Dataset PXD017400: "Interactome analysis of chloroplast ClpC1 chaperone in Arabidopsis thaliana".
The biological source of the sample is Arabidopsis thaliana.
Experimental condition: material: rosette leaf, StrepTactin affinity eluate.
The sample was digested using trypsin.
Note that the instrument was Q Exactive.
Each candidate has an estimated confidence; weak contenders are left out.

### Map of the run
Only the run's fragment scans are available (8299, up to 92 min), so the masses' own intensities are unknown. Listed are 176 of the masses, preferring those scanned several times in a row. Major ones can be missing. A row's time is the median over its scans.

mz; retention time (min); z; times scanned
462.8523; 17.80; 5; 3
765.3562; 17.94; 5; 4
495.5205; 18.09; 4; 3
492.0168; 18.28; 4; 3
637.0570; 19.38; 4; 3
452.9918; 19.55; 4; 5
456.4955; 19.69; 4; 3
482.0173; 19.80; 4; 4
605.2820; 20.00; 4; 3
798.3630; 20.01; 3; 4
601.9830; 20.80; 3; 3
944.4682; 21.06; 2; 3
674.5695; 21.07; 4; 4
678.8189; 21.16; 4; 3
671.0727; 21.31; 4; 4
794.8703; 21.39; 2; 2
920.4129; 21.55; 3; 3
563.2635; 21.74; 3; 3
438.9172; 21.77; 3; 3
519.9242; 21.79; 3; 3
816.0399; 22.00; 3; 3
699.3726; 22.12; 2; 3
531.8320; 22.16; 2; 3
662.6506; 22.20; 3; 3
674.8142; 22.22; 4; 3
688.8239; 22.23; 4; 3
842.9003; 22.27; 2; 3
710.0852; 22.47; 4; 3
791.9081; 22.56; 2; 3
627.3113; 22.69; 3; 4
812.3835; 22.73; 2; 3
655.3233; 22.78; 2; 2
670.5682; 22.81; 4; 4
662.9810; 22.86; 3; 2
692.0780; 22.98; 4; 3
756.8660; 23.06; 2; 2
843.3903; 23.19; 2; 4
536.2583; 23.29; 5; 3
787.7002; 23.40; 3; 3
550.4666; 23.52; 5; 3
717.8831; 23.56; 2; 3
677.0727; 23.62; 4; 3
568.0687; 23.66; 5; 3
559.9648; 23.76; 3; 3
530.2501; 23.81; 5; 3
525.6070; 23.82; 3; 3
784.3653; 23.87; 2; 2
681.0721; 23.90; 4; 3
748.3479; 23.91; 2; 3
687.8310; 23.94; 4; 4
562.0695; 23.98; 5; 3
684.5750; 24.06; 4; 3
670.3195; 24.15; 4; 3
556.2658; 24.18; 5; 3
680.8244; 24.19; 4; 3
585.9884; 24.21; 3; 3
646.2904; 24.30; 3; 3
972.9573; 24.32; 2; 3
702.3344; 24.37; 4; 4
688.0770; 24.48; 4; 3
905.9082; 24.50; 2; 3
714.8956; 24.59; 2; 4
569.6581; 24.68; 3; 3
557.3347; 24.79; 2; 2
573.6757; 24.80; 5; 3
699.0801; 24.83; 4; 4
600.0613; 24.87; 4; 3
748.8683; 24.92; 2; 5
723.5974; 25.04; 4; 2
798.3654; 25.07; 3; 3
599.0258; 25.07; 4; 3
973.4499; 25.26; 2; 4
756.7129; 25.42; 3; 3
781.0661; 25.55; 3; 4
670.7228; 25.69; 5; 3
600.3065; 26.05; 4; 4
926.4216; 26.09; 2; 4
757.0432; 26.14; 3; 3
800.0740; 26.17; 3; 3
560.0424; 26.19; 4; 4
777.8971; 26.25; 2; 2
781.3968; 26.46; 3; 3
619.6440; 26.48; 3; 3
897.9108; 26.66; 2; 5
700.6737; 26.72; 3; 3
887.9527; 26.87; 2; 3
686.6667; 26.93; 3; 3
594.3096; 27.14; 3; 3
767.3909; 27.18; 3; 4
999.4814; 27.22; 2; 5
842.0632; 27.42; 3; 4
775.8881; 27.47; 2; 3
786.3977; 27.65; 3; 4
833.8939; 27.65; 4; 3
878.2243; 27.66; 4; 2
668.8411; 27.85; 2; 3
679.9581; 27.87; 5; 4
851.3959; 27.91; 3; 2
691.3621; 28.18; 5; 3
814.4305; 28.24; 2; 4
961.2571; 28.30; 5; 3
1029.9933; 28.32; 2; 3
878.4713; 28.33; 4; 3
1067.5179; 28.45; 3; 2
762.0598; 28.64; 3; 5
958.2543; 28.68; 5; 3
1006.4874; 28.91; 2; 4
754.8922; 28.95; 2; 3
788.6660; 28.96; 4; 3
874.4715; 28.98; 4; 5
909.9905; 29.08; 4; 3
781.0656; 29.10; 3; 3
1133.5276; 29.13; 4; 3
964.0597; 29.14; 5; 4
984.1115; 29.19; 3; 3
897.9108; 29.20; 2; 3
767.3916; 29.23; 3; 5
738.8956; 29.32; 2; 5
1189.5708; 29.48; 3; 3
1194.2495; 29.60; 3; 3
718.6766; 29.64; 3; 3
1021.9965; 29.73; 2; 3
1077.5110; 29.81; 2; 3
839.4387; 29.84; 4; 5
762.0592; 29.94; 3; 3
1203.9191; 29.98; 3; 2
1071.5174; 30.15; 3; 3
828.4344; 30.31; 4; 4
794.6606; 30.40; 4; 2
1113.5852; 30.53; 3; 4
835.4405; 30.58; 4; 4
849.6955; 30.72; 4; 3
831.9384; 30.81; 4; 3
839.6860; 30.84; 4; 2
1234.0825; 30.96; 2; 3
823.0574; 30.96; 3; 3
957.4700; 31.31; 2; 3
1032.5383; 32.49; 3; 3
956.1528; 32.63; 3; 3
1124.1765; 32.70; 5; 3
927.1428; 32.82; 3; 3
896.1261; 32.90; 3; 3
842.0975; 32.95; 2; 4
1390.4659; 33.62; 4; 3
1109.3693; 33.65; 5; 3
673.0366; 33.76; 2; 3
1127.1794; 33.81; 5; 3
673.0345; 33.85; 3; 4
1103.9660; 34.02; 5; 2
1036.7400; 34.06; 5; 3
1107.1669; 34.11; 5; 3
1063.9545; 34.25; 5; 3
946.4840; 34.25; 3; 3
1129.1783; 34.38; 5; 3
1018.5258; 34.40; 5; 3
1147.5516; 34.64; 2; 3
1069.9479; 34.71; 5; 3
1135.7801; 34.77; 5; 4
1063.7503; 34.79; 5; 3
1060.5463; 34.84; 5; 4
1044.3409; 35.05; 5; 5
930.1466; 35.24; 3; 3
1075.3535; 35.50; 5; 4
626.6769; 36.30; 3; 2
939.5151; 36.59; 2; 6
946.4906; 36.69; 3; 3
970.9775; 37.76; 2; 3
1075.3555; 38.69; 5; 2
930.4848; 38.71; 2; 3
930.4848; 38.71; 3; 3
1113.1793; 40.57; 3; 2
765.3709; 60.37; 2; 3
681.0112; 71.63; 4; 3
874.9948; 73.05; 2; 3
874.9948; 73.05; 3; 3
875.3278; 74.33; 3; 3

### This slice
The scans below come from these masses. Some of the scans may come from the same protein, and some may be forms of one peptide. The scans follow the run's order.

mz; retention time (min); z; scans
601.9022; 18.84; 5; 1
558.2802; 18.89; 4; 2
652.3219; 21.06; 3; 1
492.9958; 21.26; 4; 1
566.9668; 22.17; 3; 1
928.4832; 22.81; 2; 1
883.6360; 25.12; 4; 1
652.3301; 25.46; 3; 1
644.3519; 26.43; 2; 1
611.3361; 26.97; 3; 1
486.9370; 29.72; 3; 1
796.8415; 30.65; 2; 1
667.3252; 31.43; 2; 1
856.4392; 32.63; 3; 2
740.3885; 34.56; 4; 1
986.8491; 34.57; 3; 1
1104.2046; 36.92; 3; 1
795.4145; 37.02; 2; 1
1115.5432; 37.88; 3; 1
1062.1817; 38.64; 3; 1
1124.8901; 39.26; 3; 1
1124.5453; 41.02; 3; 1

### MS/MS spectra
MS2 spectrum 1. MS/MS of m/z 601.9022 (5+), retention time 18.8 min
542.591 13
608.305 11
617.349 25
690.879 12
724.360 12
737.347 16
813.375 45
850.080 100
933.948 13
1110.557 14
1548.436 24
Interpreted peaks: y(5) at 608.305, y(6) +E at 737.347, y(13)(2+) at 813.375, y(13)(3+) at 542.591, y(22)(3+) at 850.080, b(13)(2+) at 690.879, b(12)-18(2+) at 617.349
Proposed sequence: LDTKPVSRPVASEPVDREYEEYNSPK
Confidence: 0.60
Alternative assignments: none

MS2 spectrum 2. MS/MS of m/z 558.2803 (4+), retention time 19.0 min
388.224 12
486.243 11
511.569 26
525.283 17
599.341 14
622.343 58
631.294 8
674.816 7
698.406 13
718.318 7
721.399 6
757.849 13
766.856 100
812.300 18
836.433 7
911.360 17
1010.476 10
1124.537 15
Interpreted peaks: y(3) +VNR at 388.224, y(4) +H at 525.283, y(5) +P at 622.343, y(6) +V at 721.399, y(7) +D at 836.433, y(8) +C[Propionamide] at 1010.476, y(9) +N at 1124.537, y(10)(2+) +H at 631.294, y(11)(2+) +S at 674.816, y(12)(2+) +S at 718.318, y(13)(2+) +P at 766.856, y(13)(3+) at 511.569, b(5) at 599.341, b(6) +V at 698.406, y(13)-18(2+) at 757.849
Proposed sequence: KLEDIVPSSHNC[Propionamide]DVPHVNR
Confidence: 0.90
Alternative assignments: none

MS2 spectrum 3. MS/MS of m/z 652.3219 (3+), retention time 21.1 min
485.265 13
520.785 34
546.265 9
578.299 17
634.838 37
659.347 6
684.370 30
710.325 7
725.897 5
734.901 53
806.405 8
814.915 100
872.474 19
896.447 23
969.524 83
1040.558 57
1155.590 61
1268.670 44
Interpreted peaks: y(7) at 872.474, y(8) +P at 969.524, y(8)(2+) at 485.265, y(9) +A at 1040.558, y(9)(2+) at 520.785, y(10) +D at 1155.590, y(10)(2+) at 578.299, y(11) +I at 1268.670, y(11)(2+) at 634.838, y(12)(2+) +V at 684.370, y(13)(2+) +T at 734.901, y(14)(2+) +C[Carbamidomethyl] at 814.915, y(15)(2+) +Y at 896.447, y(13)-18(2+) at 725.897, y(14)-17(2+) at 806.405
Proposed sequence: YYC[Carbamidomethyl]TVIDAPGHRDFIK
Confidence: 0.99
Alternative assignments: none

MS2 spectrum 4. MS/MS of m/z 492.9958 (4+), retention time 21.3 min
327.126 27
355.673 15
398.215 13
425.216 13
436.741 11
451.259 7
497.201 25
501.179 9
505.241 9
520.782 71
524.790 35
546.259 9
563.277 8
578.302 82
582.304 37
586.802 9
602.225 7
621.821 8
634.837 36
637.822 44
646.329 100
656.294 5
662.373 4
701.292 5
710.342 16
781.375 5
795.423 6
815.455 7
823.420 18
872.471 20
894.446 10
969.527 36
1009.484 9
Compared with scan 3, the neutral mass is about 14.01 Da heavier. Recurring here: scan 3's y(7), y(8), y(9)(2+), y(10)(2+) and y(11)(2+).
Interpreted peaks: y(6) at 815.455, y(7) +G at 872.471, y(7)(2+) at 436.741, y(8) +P at 969.527, y(9)(2+) +A at 520.782, y(10)(2+) +D at 578.302, y(11)(2+) +I at 634.837, b(3) +YYC[Propionamide] at 501.179, b(4) +T at 602.225, b(5) +V at 701.292, y(15)-18(2+) at 894.446
Proposed sequence: YYC[Propionamide]TVIDAPGHRDFIK
Confidence: 0.70
Alternative assignments: none

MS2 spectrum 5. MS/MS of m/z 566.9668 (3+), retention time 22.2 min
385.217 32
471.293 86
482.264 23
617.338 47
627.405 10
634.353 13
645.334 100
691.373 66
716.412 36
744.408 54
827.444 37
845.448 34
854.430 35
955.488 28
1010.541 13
Interpreted peaks: y(4) at 471.293, y(5) +Y at 634.353, y(6) +G at 691.373, y(7) +Y at 854.430, y(8) +T at 955.488, b(3) +RVE at 385.217, b(4) +P at 482.264, b(5) +Y at 645.334, b(6) +V at 744.408, b(7) +T at 845.448, y(5)-17 at 617.338, b(7)-18 at 827.444
Proposed sequence: RVEPYVTYGYPNLK
Confidence: 0.99
Alternative assignments: none

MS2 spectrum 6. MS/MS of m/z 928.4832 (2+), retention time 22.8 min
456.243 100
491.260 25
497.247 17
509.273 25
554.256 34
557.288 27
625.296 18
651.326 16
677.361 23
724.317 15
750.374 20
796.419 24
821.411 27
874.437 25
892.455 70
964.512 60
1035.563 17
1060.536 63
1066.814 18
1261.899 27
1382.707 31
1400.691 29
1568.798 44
Interpreted peaks: y(5) at 456.243, y(6) +T at 557.288, y(9) +PAA at 796.419, y(11) +PA at 964.512, y(12) +A at 1035.563, b(7) at 554.256, b(9) +PV at 750.374, b(10) +A at 821.411, b(11) +A at 892.455, b(13) +PA at 1060.536, b(17) at 1400.691, b(19) +PA at 1568.798, b(11)-18 at 874.437, b(17)-18 at 1382.707, internal-PAPAAT at 509.273
Proposed sequence: GPGGDVAPVAAPAPAATPAPTA
Confidence: 0.90
Alternative assignments: none

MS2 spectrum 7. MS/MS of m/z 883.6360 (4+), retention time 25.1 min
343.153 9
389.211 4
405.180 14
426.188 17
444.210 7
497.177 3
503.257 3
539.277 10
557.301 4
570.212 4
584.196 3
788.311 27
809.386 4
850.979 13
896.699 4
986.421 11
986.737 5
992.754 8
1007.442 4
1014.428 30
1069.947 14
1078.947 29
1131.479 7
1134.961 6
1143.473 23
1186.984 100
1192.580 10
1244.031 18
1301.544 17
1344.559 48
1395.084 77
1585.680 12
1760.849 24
Interpreted peaks: y(9) at 788.311, y(13) at 1131.479, y(22)(2+) at 1014.428, y(23)(2+) +E at 1078.947, y(24)(2+) +E at 1143.473, y(25)(2+) +S at 1186.984, y(28)(2+) +SDI at 1344.559, y(28)(3+) at 896.699, y(29)(2+) +T at 1395.084, b(4) at 444.210, b(5) +L at 557.301, y(23)-18(2+) at 1069.947, y(24)-17(2+) at 1134.961, b(5)-18 at 539.277
Proposed sequence: DNLTLWTSDISEEGGDDAHKTN[Deamidated]GSAKPGAGGDDAE
Confidence: 0.75
Alternative assignments: none

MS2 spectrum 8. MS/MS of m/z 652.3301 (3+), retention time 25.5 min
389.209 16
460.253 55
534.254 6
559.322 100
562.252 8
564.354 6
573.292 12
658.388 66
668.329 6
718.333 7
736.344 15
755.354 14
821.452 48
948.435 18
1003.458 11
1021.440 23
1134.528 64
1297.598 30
Interpreted peaks: y(3) +VDR at 389.209, y(4) +A at 460.253, y(5) +V at 559.322, y(6) +V at 658.388, y(7) +Y at 821.452, b(5) at 562.252, b(9) at 1021.440, b(10) +L at 1134.528, b(11) +Y at 1297.598, a(5) at 534.254
Proposed sequence: FGEEVKEDSLYVVAVDR
Confidence: 0.90
Alternative assignments: none

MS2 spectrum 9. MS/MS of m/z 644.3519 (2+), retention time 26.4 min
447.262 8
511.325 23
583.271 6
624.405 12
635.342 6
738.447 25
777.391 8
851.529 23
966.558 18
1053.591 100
Interpreted peaks: y(5) at 511.325, y(6) +L at 624.405, y(7) +N at 738.447, y(8) +L at 851.529, y(9) +D at 966.558, y(10) +S at 1053.591, parent-18(2+) at 635.342
Proposed sequence: SFSDLNLGPIPK
Confidence: 0.99
Alternative assignments: none

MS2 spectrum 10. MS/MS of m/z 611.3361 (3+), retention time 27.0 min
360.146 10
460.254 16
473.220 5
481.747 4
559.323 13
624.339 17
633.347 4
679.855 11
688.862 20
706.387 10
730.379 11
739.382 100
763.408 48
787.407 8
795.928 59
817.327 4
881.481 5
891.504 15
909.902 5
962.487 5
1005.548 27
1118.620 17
Interpreted peaks: y(4) at 460.254, y(5) +V at 559.323, y(6) +F at 706.387, y(7) +G at 763.408, y(8) +K at 891.504, y(9) +N at 1005.548, y(10) +L at 1118.620, y(11)(2+) +E at 624.339, y(12)(2+) +E at 688.862, y(13)(2+) +T at 739.382, y(14)(2+) +I at 795.928, y(12)-18(2+) at 679.855, y(13)-18(2+) at 730.379, y(14)-17(2+) at 787.407, internal-ITEE at 473.220
Proposed sequence: AGIITEELNKGFVLGDR
Confidence: 0.99
Alternative assignments: none

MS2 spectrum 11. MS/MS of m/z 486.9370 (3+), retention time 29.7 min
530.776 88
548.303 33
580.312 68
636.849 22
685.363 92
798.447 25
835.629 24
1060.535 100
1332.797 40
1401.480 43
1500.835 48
Interpreted peaks: y(5) at 548.303, y(6) +H at 685.363, y(7) +I at 798.447, y(9) +DF at 1060.535, y(9)(2+) at 530.776, y(10)(2+) +V at 580.312, y(11)(2+) +I at 636.849
Proposed sequence: SVIVDFIHSLNSK
Confidence: 0.99
Alternative assignments: none

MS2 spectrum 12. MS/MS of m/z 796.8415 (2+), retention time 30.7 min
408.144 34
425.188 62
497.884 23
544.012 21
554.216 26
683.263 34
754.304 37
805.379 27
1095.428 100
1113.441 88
Interpreted peaks: b(3) +NFY at 425.188, b(4) +E at 554.216, b(5) +E at 683.263, b(6) +A at 754.304, b(9) +EET at 1113.441, b(9)-18 at 1095.428
Proposed sequence: NFYEEAEETYQAV
Confidence: 0.75
Alternative assignments: none

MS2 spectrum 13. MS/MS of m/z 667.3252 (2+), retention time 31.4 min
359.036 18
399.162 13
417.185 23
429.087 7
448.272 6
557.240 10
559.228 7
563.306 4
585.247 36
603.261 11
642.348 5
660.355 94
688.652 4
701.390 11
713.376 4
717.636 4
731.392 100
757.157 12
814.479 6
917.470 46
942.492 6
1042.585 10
Interpreted peaks: y(4) at 448.272, y(5) +D at 563.306, y(6) +P at 660.355, y(7) +A at 731.392, y(8) +W at 917.470, b(4) at 417.185, b(5) +W at 603.261, y(6)-18 at 642.348, y(7)-18 at 713.376, b(4)-18 at 399.162, b(5)-18 at 585.247
Proposed sequence: [Gln->pyro-Glu]-QFGTWAPDITSK
Confidence: 0.90
Alternative assignments: none

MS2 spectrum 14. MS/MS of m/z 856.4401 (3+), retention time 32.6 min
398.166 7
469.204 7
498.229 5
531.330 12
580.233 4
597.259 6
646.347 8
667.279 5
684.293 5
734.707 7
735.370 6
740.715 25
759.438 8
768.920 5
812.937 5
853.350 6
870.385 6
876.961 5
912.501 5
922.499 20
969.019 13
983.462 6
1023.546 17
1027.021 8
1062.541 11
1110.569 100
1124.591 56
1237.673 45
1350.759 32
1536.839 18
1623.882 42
Interpreted peaks: y(4) at 531.330, y(5) +D at 646.347, y(6) +L at 759.438, y(7) +Y at 922.499, y(8) +T at 1023.546, y(9) +T at 1124.591, y(10) +L at 1237.673, y(11) +L at 1350.759, y(12) +W at 1536.839, y(12)(2+) at 768.920, y(13) +S at 1623.882, y(16)(2+) +NAQ at 969.019, y(19)(2+) +PAD at 1110.569, y(19)(3+) at 740.715, internal-PADN at 398.166, internal-PADNA at 469.204, internal-PADNAQ at 597.259
Proposed sequence: FSLPADNAQSWLLTTYLDKDIR
Confidence: 0.99
Alternative assignments: none

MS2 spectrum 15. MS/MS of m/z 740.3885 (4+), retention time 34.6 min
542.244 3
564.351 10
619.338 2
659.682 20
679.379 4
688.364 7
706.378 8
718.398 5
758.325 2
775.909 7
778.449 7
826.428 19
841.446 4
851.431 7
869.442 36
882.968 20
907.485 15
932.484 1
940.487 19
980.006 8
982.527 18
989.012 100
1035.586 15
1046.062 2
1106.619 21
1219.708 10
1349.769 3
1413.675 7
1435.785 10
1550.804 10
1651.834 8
Interpreted peaks: y(4) at 564.351, y(5) +D at 679.379, y(6) +V at 778.449, y(7) +E at 907.485, y(8) +K at 1035.586, y(9) +A at 1106.619, y(10) +L at 1219.708, y(12) +SE at 1435.785, y(12)(2+) at 718.398, y(13) +D at 1550.804, y(13)(2+) at 775.909, y(14) +T at 1651.834, y(14)(2+) at 826.428, y(15)(2+) +L at 882.968, y(16)(2+) +D at 940.487, y(17)(2+) +P at 989.012, y(17)(3+) at 659.682, b(5) at 619.338, b(6) +S at 706.378, b(7) +Y at 869.442, b(8) +L at 982.527, y(17)-18(2+) at 980.006, b(6)-18 at 688.364, b(7)-18 at 851.431, a(7) at 841.446, internal-PDLTD at 542.244
Proposed sequence: KFETLSYLPDLTDSELAKEVDYLIR
Confidence: 0.99
Alternative assignments: none

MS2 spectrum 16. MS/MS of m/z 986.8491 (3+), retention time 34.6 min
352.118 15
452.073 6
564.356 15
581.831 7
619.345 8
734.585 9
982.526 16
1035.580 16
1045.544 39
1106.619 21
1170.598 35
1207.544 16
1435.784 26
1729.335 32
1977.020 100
Same neutral mass as scan 15, in a different charge state and at about the same time. The peaks in common include scan 15's b(5), b(8), y(4), y(8), y(9) and y(12).
Interpreted peaks: y(4) at 564.356, y(8) at 1035.580, y(9) +A at 1106.619, y(12) +SEL at 1435.784, y(17) at 1977.020, y(18)(2+) +L at 1045.544, y(20)(2+) +SY at 1170.598, b(5) at 619.345, b(8) +SYL at 982.526
Proposed sequence: KFETLSYLPDLTDSELAKEVDYLIR
Confidence: 0.90
Alternative assignments: none

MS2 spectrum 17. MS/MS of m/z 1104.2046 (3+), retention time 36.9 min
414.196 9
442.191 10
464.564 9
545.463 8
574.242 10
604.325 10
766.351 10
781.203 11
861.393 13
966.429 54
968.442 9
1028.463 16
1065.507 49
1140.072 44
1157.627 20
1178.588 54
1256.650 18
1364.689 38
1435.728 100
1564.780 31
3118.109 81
Interpreted peaks: none
Proposed sequence: none found

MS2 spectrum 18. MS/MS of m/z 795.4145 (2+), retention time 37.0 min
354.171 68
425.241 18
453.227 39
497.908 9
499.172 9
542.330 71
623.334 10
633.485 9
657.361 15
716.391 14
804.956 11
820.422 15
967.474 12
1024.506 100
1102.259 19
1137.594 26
Interpreted peaks: y(5) at 542.330, y(6) +D at 657.361, y(7) +Y at 820.422, y(8) +F at 967.474, y(9) +G at 1024.506, y(10) +L at 1137.594, b(3) +[Gln->pyro-Glu]-QIE at 354.171, b(4) +V at 453.227, b(6) +LG at 623.334, a(4) at 425.241
Proposed sequence: [Gln->pyro-Glu]-QIEVLGFYDPLQGK
Confidence: 0.99
Alternative assignments: none

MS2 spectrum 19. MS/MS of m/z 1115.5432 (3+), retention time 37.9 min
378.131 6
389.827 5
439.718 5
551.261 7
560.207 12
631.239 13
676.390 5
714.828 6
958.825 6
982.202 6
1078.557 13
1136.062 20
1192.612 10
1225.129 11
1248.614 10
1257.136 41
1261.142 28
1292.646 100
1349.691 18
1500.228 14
Interpreted peaks: y(5) at 676.390, y(18)(2+) at 1078.557, y(19)(2+) +D at 1136.062, y(20)(2+) +L at 1192.612, y(21)(2+) +E at 1257.136, y(22)(2+) +A at 1292.646, y(21)-64(2+) at 1225.129, y(21)-17(2+) at 1248.614, b(5)-17 at 560.207, b(6)-17 at 631.239, internal-FDD at 378.131
Proposed sequence: QAFDDAIAELDSLNEESYKDSTLIM[Oxidation]QLLR
Confidence: 0.60
Alternative assignments: none

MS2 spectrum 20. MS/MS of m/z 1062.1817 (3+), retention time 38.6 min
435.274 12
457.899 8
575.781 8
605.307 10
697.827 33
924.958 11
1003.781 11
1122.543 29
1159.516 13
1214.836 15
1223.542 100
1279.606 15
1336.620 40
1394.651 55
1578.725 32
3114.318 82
Interpreted peaks: y(3) +IFR at 435.274, y(10) at 1223.542, y(11) +I at 1336.620, y(13) +NQ at 1578.725, b(12) at 1279.606, b(13) +D at 1394.651, b(13)(2+) at 697.827, b(17)(2+) at 924.958, b(21)-17(2+) at 1122.543
Proposed sequence: NASPDPLRDIAEDIVNQINANNMEDIFR
Confidence: 0.60
Alternative assignments: none

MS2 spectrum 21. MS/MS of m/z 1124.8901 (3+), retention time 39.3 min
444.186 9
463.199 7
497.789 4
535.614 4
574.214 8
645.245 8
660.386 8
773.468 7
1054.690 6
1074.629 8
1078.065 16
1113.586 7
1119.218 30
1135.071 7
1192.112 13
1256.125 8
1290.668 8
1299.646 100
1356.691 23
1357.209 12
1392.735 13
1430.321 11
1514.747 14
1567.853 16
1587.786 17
Interpreted peaks: y(5) at 660.386, y(6) +I at 773.468, y(9) +STL at 1074.629, y(13) at 1567.853, y(19)(2+) at 1135.071, y(21)(2+) +EL at 1256.125, y(22)(2+) +S at 1299.646, b(4)-18 at 444.186, b(5)-17 at 574.214, b(6)-17 at 645.245, parent-17(3+) at 1119.218
Proposed sequence: QAFDEAISELDTLNEESYKDSTLIMQLLR
Confidence: 0.90
Alternative assignments: none

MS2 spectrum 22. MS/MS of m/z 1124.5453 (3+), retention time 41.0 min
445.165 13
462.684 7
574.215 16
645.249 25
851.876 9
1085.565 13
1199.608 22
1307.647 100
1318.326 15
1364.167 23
Interpreted peaks: y(18)(2+) at 1085.565, y(20)(2+) +LD at 1199.608, y(22)(2+) +SE at 1307.647, y(23)(2+) +I at 1364.167, b(4) at 445.165, b(5) +E at 574.215, b(6) +A at 645.249
Proposed sequence: [Gln->pyro-Glu]-QAFDEAISELDTLNEESYKDSTLIM[Oxidation]QLLR
Confidence: 0.60
Alternative assignments: none

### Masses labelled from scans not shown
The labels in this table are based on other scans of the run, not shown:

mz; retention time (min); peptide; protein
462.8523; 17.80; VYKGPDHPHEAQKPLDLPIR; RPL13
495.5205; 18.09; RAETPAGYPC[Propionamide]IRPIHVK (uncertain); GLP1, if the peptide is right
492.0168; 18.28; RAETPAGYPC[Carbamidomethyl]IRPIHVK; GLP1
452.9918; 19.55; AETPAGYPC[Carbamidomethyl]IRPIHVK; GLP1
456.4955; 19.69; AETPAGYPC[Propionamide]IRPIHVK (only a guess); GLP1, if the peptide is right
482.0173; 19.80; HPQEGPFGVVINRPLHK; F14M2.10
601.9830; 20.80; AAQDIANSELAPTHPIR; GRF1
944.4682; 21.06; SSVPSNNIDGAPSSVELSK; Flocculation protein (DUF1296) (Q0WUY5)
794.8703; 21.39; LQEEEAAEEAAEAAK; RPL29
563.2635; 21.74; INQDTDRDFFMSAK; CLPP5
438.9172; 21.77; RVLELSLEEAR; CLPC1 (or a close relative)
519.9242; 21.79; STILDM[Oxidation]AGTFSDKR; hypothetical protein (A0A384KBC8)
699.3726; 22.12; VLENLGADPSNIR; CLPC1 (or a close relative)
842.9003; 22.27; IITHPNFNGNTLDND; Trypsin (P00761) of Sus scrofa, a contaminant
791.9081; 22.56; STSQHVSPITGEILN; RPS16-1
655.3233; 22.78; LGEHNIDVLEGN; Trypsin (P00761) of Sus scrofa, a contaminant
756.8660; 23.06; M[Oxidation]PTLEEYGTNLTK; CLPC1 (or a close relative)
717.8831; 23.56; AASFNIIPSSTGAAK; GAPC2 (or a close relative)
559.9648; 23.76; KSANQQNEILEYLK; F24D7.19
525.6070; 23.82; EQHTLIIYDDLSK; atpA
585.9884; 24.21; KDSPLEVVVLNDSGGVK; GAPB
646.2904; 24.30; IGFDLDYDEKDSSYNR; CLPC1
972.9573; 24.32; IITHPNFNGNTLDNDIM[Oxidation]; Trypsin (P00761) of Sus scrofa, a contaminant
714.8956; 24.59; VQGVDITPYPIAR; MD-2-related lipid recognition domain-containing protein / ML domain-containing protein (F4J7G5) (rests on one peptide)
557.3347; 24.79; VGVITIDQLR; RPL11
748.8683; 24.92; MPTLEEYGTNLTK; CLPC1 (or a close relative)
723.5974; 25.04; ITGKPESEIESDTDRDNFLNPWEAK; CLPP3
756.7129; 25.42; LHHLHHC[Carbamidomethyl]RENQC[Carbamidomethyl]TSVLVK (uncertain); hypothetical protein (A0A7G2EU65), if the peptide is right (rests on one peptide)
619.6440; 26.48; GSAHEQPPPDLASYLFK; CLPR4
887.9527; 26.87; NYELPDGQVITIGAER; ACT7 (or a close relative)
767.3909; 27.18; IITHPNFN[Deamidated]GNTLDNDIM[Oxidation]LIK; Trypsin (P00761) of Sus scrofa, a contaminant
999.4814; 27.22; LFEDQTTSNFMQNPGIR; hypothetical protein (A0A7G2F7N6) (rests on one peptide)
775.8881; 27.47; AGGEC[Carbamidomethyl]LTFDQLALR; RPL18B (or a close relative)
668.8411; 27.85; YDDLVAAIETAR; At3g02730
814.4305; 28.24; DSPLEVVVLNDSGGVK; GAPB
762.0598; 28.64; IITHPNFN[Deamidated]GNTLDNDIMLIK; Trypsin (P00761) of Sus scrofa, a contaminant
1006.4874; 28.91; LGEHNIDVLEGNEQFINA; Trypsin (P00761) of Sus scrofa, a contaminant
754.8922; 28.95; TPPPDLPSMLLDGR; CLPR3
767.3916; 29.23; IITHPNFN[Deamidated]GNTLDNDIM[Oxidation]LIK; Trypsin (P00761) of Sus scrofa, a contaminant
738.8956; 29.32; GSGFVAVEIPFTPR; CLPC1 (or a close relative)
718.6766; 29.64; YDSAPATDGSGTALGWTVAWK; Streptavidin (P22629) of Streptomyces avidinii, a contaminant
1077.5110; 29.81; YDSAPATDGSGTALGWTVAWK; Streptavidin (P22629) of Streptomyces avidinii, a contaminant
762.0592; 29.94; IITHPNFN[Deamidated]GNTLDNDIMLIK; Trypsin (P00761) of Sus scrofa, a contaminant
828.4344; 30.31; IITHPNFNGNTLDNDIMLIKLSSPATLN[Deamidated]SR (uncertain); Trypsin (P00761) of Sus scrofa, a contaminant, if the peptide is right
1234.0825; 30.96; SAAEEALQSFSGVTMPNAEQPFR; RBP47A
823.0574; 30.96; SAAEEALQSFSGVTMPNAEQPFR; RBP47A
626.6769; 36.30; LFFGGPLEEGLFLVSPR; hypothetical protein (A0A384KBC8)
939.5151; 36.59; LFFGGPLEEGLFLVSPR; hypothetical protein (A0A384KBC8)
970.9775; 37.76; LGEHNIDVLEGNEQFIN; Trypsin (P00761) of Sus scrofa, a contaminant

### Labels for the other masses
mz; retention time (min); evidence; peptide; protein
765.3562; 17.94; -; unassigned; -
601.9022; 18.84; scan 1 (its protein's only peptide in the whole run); LDTKPVSRPVASEPVDREYEEYNSPK (uncertain); LIR1, if the peptide is right (rests on one peptide)
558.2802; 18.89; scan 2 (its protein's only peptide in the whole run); KLEDIVPSSHNC[Propionamide]DVPHVNR; ELF5A-1 (or a close relative) (rests on one peptide)
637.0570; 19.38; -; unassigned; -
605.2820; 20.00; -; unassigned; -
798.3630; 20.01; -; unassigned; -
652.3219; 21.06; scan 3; YYC[Carbamidomethyl]TVIDAPGHRDFIK; A1
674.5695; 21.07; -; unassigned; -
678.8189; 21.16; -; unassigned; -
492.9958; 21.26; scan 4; YYC[Propionamide]TVIDAPGHRDFIK (uncertain); A1, if the peptide is right
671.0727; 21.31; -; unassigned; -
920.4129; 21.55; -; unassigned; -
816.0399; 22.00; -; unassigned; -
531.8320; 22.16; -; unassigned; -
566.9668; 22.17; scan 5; RVEPYVTYGYPNLK; RPL7C (or a close relative)
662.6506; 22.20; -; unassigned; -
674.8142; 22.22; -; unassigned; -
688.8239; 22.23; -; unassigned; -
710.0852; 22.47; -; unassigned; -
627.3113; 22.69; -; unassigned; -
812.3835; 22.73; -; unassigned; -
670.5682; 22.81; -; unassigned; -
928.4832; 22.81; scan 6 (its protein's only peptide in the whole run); GPGGDVAPVAAPAPAATPAPTA; RPL19A (rests on one peptide)
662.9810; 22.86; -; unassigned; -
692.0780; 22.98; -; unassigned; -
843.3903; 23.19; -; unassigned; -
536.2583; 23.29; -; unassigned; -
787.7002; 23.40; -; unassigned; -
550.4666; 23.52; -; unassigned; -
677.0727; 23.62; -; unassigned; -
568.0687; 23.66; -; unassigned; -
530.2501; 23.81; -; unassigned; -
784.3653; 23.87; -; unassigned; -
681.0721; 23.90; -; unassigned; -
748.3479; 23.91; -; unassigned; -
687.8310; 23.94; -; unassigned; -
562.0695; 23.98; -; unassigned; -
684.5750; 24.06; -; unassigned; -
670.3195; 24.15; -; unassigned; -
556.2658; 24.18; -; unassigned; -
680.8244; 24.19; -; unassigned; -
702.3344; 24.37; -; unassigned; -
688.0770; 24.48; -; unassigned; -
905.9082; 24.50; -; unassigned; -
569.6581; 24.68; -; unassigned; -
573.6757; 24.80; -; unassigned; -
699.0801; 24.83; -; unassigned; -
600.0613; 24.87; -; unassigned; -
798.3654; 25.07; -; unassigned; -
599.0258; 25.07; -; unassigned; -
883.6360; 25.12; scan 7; DNLTLWTSDISEEGGDDAHKTN[Deamidated]GSAKPGAGGDDAE (uncertain); phosphoenolpyruvate carboxylase (A0A7G2EJX0), if the peptide is right
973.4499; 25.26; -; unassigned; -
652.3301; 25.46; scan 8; FGEEVKEDSLYVVAVDR; GLUTRBP
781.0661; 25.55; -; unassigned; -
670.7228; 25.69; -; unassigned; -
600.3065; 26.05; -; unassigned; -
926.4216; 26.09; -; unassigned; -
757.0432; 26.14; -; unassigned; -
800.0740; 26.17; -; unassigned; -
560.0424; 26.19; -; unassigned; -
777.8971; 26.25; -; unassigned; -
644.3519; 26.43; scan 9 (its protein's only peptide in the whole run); SFSDLNLGPIPK; SBT1.6 (rests on one peptide)
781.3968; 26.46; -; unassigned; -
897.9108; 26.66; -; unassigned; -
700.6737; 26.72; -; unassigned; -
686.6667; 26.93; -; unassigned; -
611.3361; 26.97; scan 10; AGIITEELNKGFVLGDR; GrpE protein homolog (A0A5S9WM58)
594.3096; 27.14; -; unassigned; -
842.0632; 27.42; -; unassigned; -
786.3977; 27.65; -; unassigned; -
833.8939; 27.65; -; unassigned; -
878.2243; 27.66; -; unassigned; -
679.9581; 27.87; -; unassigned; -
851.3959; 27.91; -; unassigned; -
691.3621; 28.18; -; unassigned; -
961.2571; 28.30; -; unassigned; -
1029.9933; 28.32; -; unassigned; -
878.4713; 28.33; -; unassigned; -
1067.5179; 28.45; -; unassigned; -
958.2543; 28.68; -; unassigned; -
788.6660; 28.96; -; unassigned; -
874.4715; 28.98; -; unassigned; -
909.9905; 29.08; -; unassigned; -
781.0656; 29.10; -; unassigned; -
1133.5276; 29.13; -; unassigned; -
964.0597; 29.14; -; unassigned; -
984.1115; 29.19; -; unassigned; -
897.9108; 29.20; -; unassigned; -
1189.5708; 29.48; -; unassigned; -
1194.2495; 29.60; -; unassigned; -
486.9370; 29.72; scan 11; SVIVDFIHSLNSK; EXL2
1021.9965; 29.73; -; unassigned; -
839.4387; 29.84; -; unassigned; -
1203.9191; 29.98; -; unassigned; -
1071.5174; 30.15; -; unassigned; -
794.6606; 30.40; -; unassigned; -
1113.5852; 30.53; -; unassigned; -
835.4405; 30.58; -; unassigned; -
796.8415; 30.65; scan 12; NFYEEAEETYQAV (uncertain); Alanine-tRNA ligase, putative (DUF760) (Q9LP80), if the peptide is right
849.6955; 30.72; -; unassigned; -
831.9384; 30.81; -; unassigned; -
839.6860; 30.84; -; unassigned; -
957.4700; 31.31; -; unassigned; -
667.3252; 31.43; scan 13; [Gln->pyro-Glu]-QFGTWAPDITSK; At5g19370
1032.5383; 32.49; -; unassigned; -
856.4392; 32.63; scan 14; FSLPADNAQSWLLTTYLDKDIR; PAP2
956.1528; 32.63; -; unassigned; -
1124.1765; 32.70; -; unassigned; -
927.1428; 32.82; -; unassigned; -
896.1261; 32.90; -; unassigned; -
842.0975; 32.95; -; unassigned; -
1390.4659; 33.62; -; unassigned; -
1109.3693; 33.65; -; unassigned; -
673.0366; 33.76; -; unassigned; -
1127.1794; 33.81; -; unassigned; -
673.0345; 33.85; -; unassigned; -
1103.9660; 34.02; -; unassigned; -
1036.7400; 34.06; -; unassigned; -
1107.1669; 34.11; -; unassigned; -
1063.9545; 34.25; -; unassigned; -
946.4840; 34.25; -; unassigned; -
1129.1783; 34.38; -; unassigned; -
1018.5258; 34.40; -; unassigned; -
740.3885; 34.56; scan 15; KFETLSYLPDLTDSELAKEVDYLIR; RBCS-1A
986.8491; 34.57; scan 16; KFETLSYLPDLTDSELAKEVDYLIR; RBCS-1A
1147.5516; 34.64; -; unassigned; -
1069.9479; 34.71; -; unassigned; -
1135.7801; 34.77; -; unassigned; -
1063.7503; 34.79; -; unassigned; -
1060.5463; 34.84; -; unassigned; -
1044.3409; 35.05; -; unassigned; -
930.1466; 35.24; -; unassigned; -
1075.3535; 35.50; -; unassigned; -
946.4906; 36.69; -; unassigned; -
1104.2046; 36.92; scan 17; unassigned; -
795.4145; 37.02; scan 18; [Gln->pyro-Glu]-QIEVLGFYDPLQGK; RPS16-1
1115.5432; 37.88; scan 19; QAFDDAIAELDSLNEESYKDSTLIM[Oxidation]QLLR (uncertain); GRF10, if the peptide is right
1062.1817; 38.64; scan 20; NASPDPLRDIAEDIVNQINANNMEDIFR (uncertain); GLUTRBP, if the peptide is right
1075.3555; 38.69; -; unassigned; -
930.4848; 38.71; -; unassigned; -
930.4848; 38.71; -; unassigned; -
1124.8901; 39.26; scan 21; QAFDEAISELDTLNEESYKDSTLIMQLLR; phosphoenolpyruvate carboxylase (A0A7G2EJX0)
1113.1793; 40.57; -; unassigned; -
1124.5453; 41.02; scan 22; [Gln->pyro-Glu]-QAFDEAISELDTLNEESYKDSTLIM[Oxidation]QLLR (uncertain); phosphoenolpyruvate carboxylase (A0A7G2EJX0), if the peptide is right
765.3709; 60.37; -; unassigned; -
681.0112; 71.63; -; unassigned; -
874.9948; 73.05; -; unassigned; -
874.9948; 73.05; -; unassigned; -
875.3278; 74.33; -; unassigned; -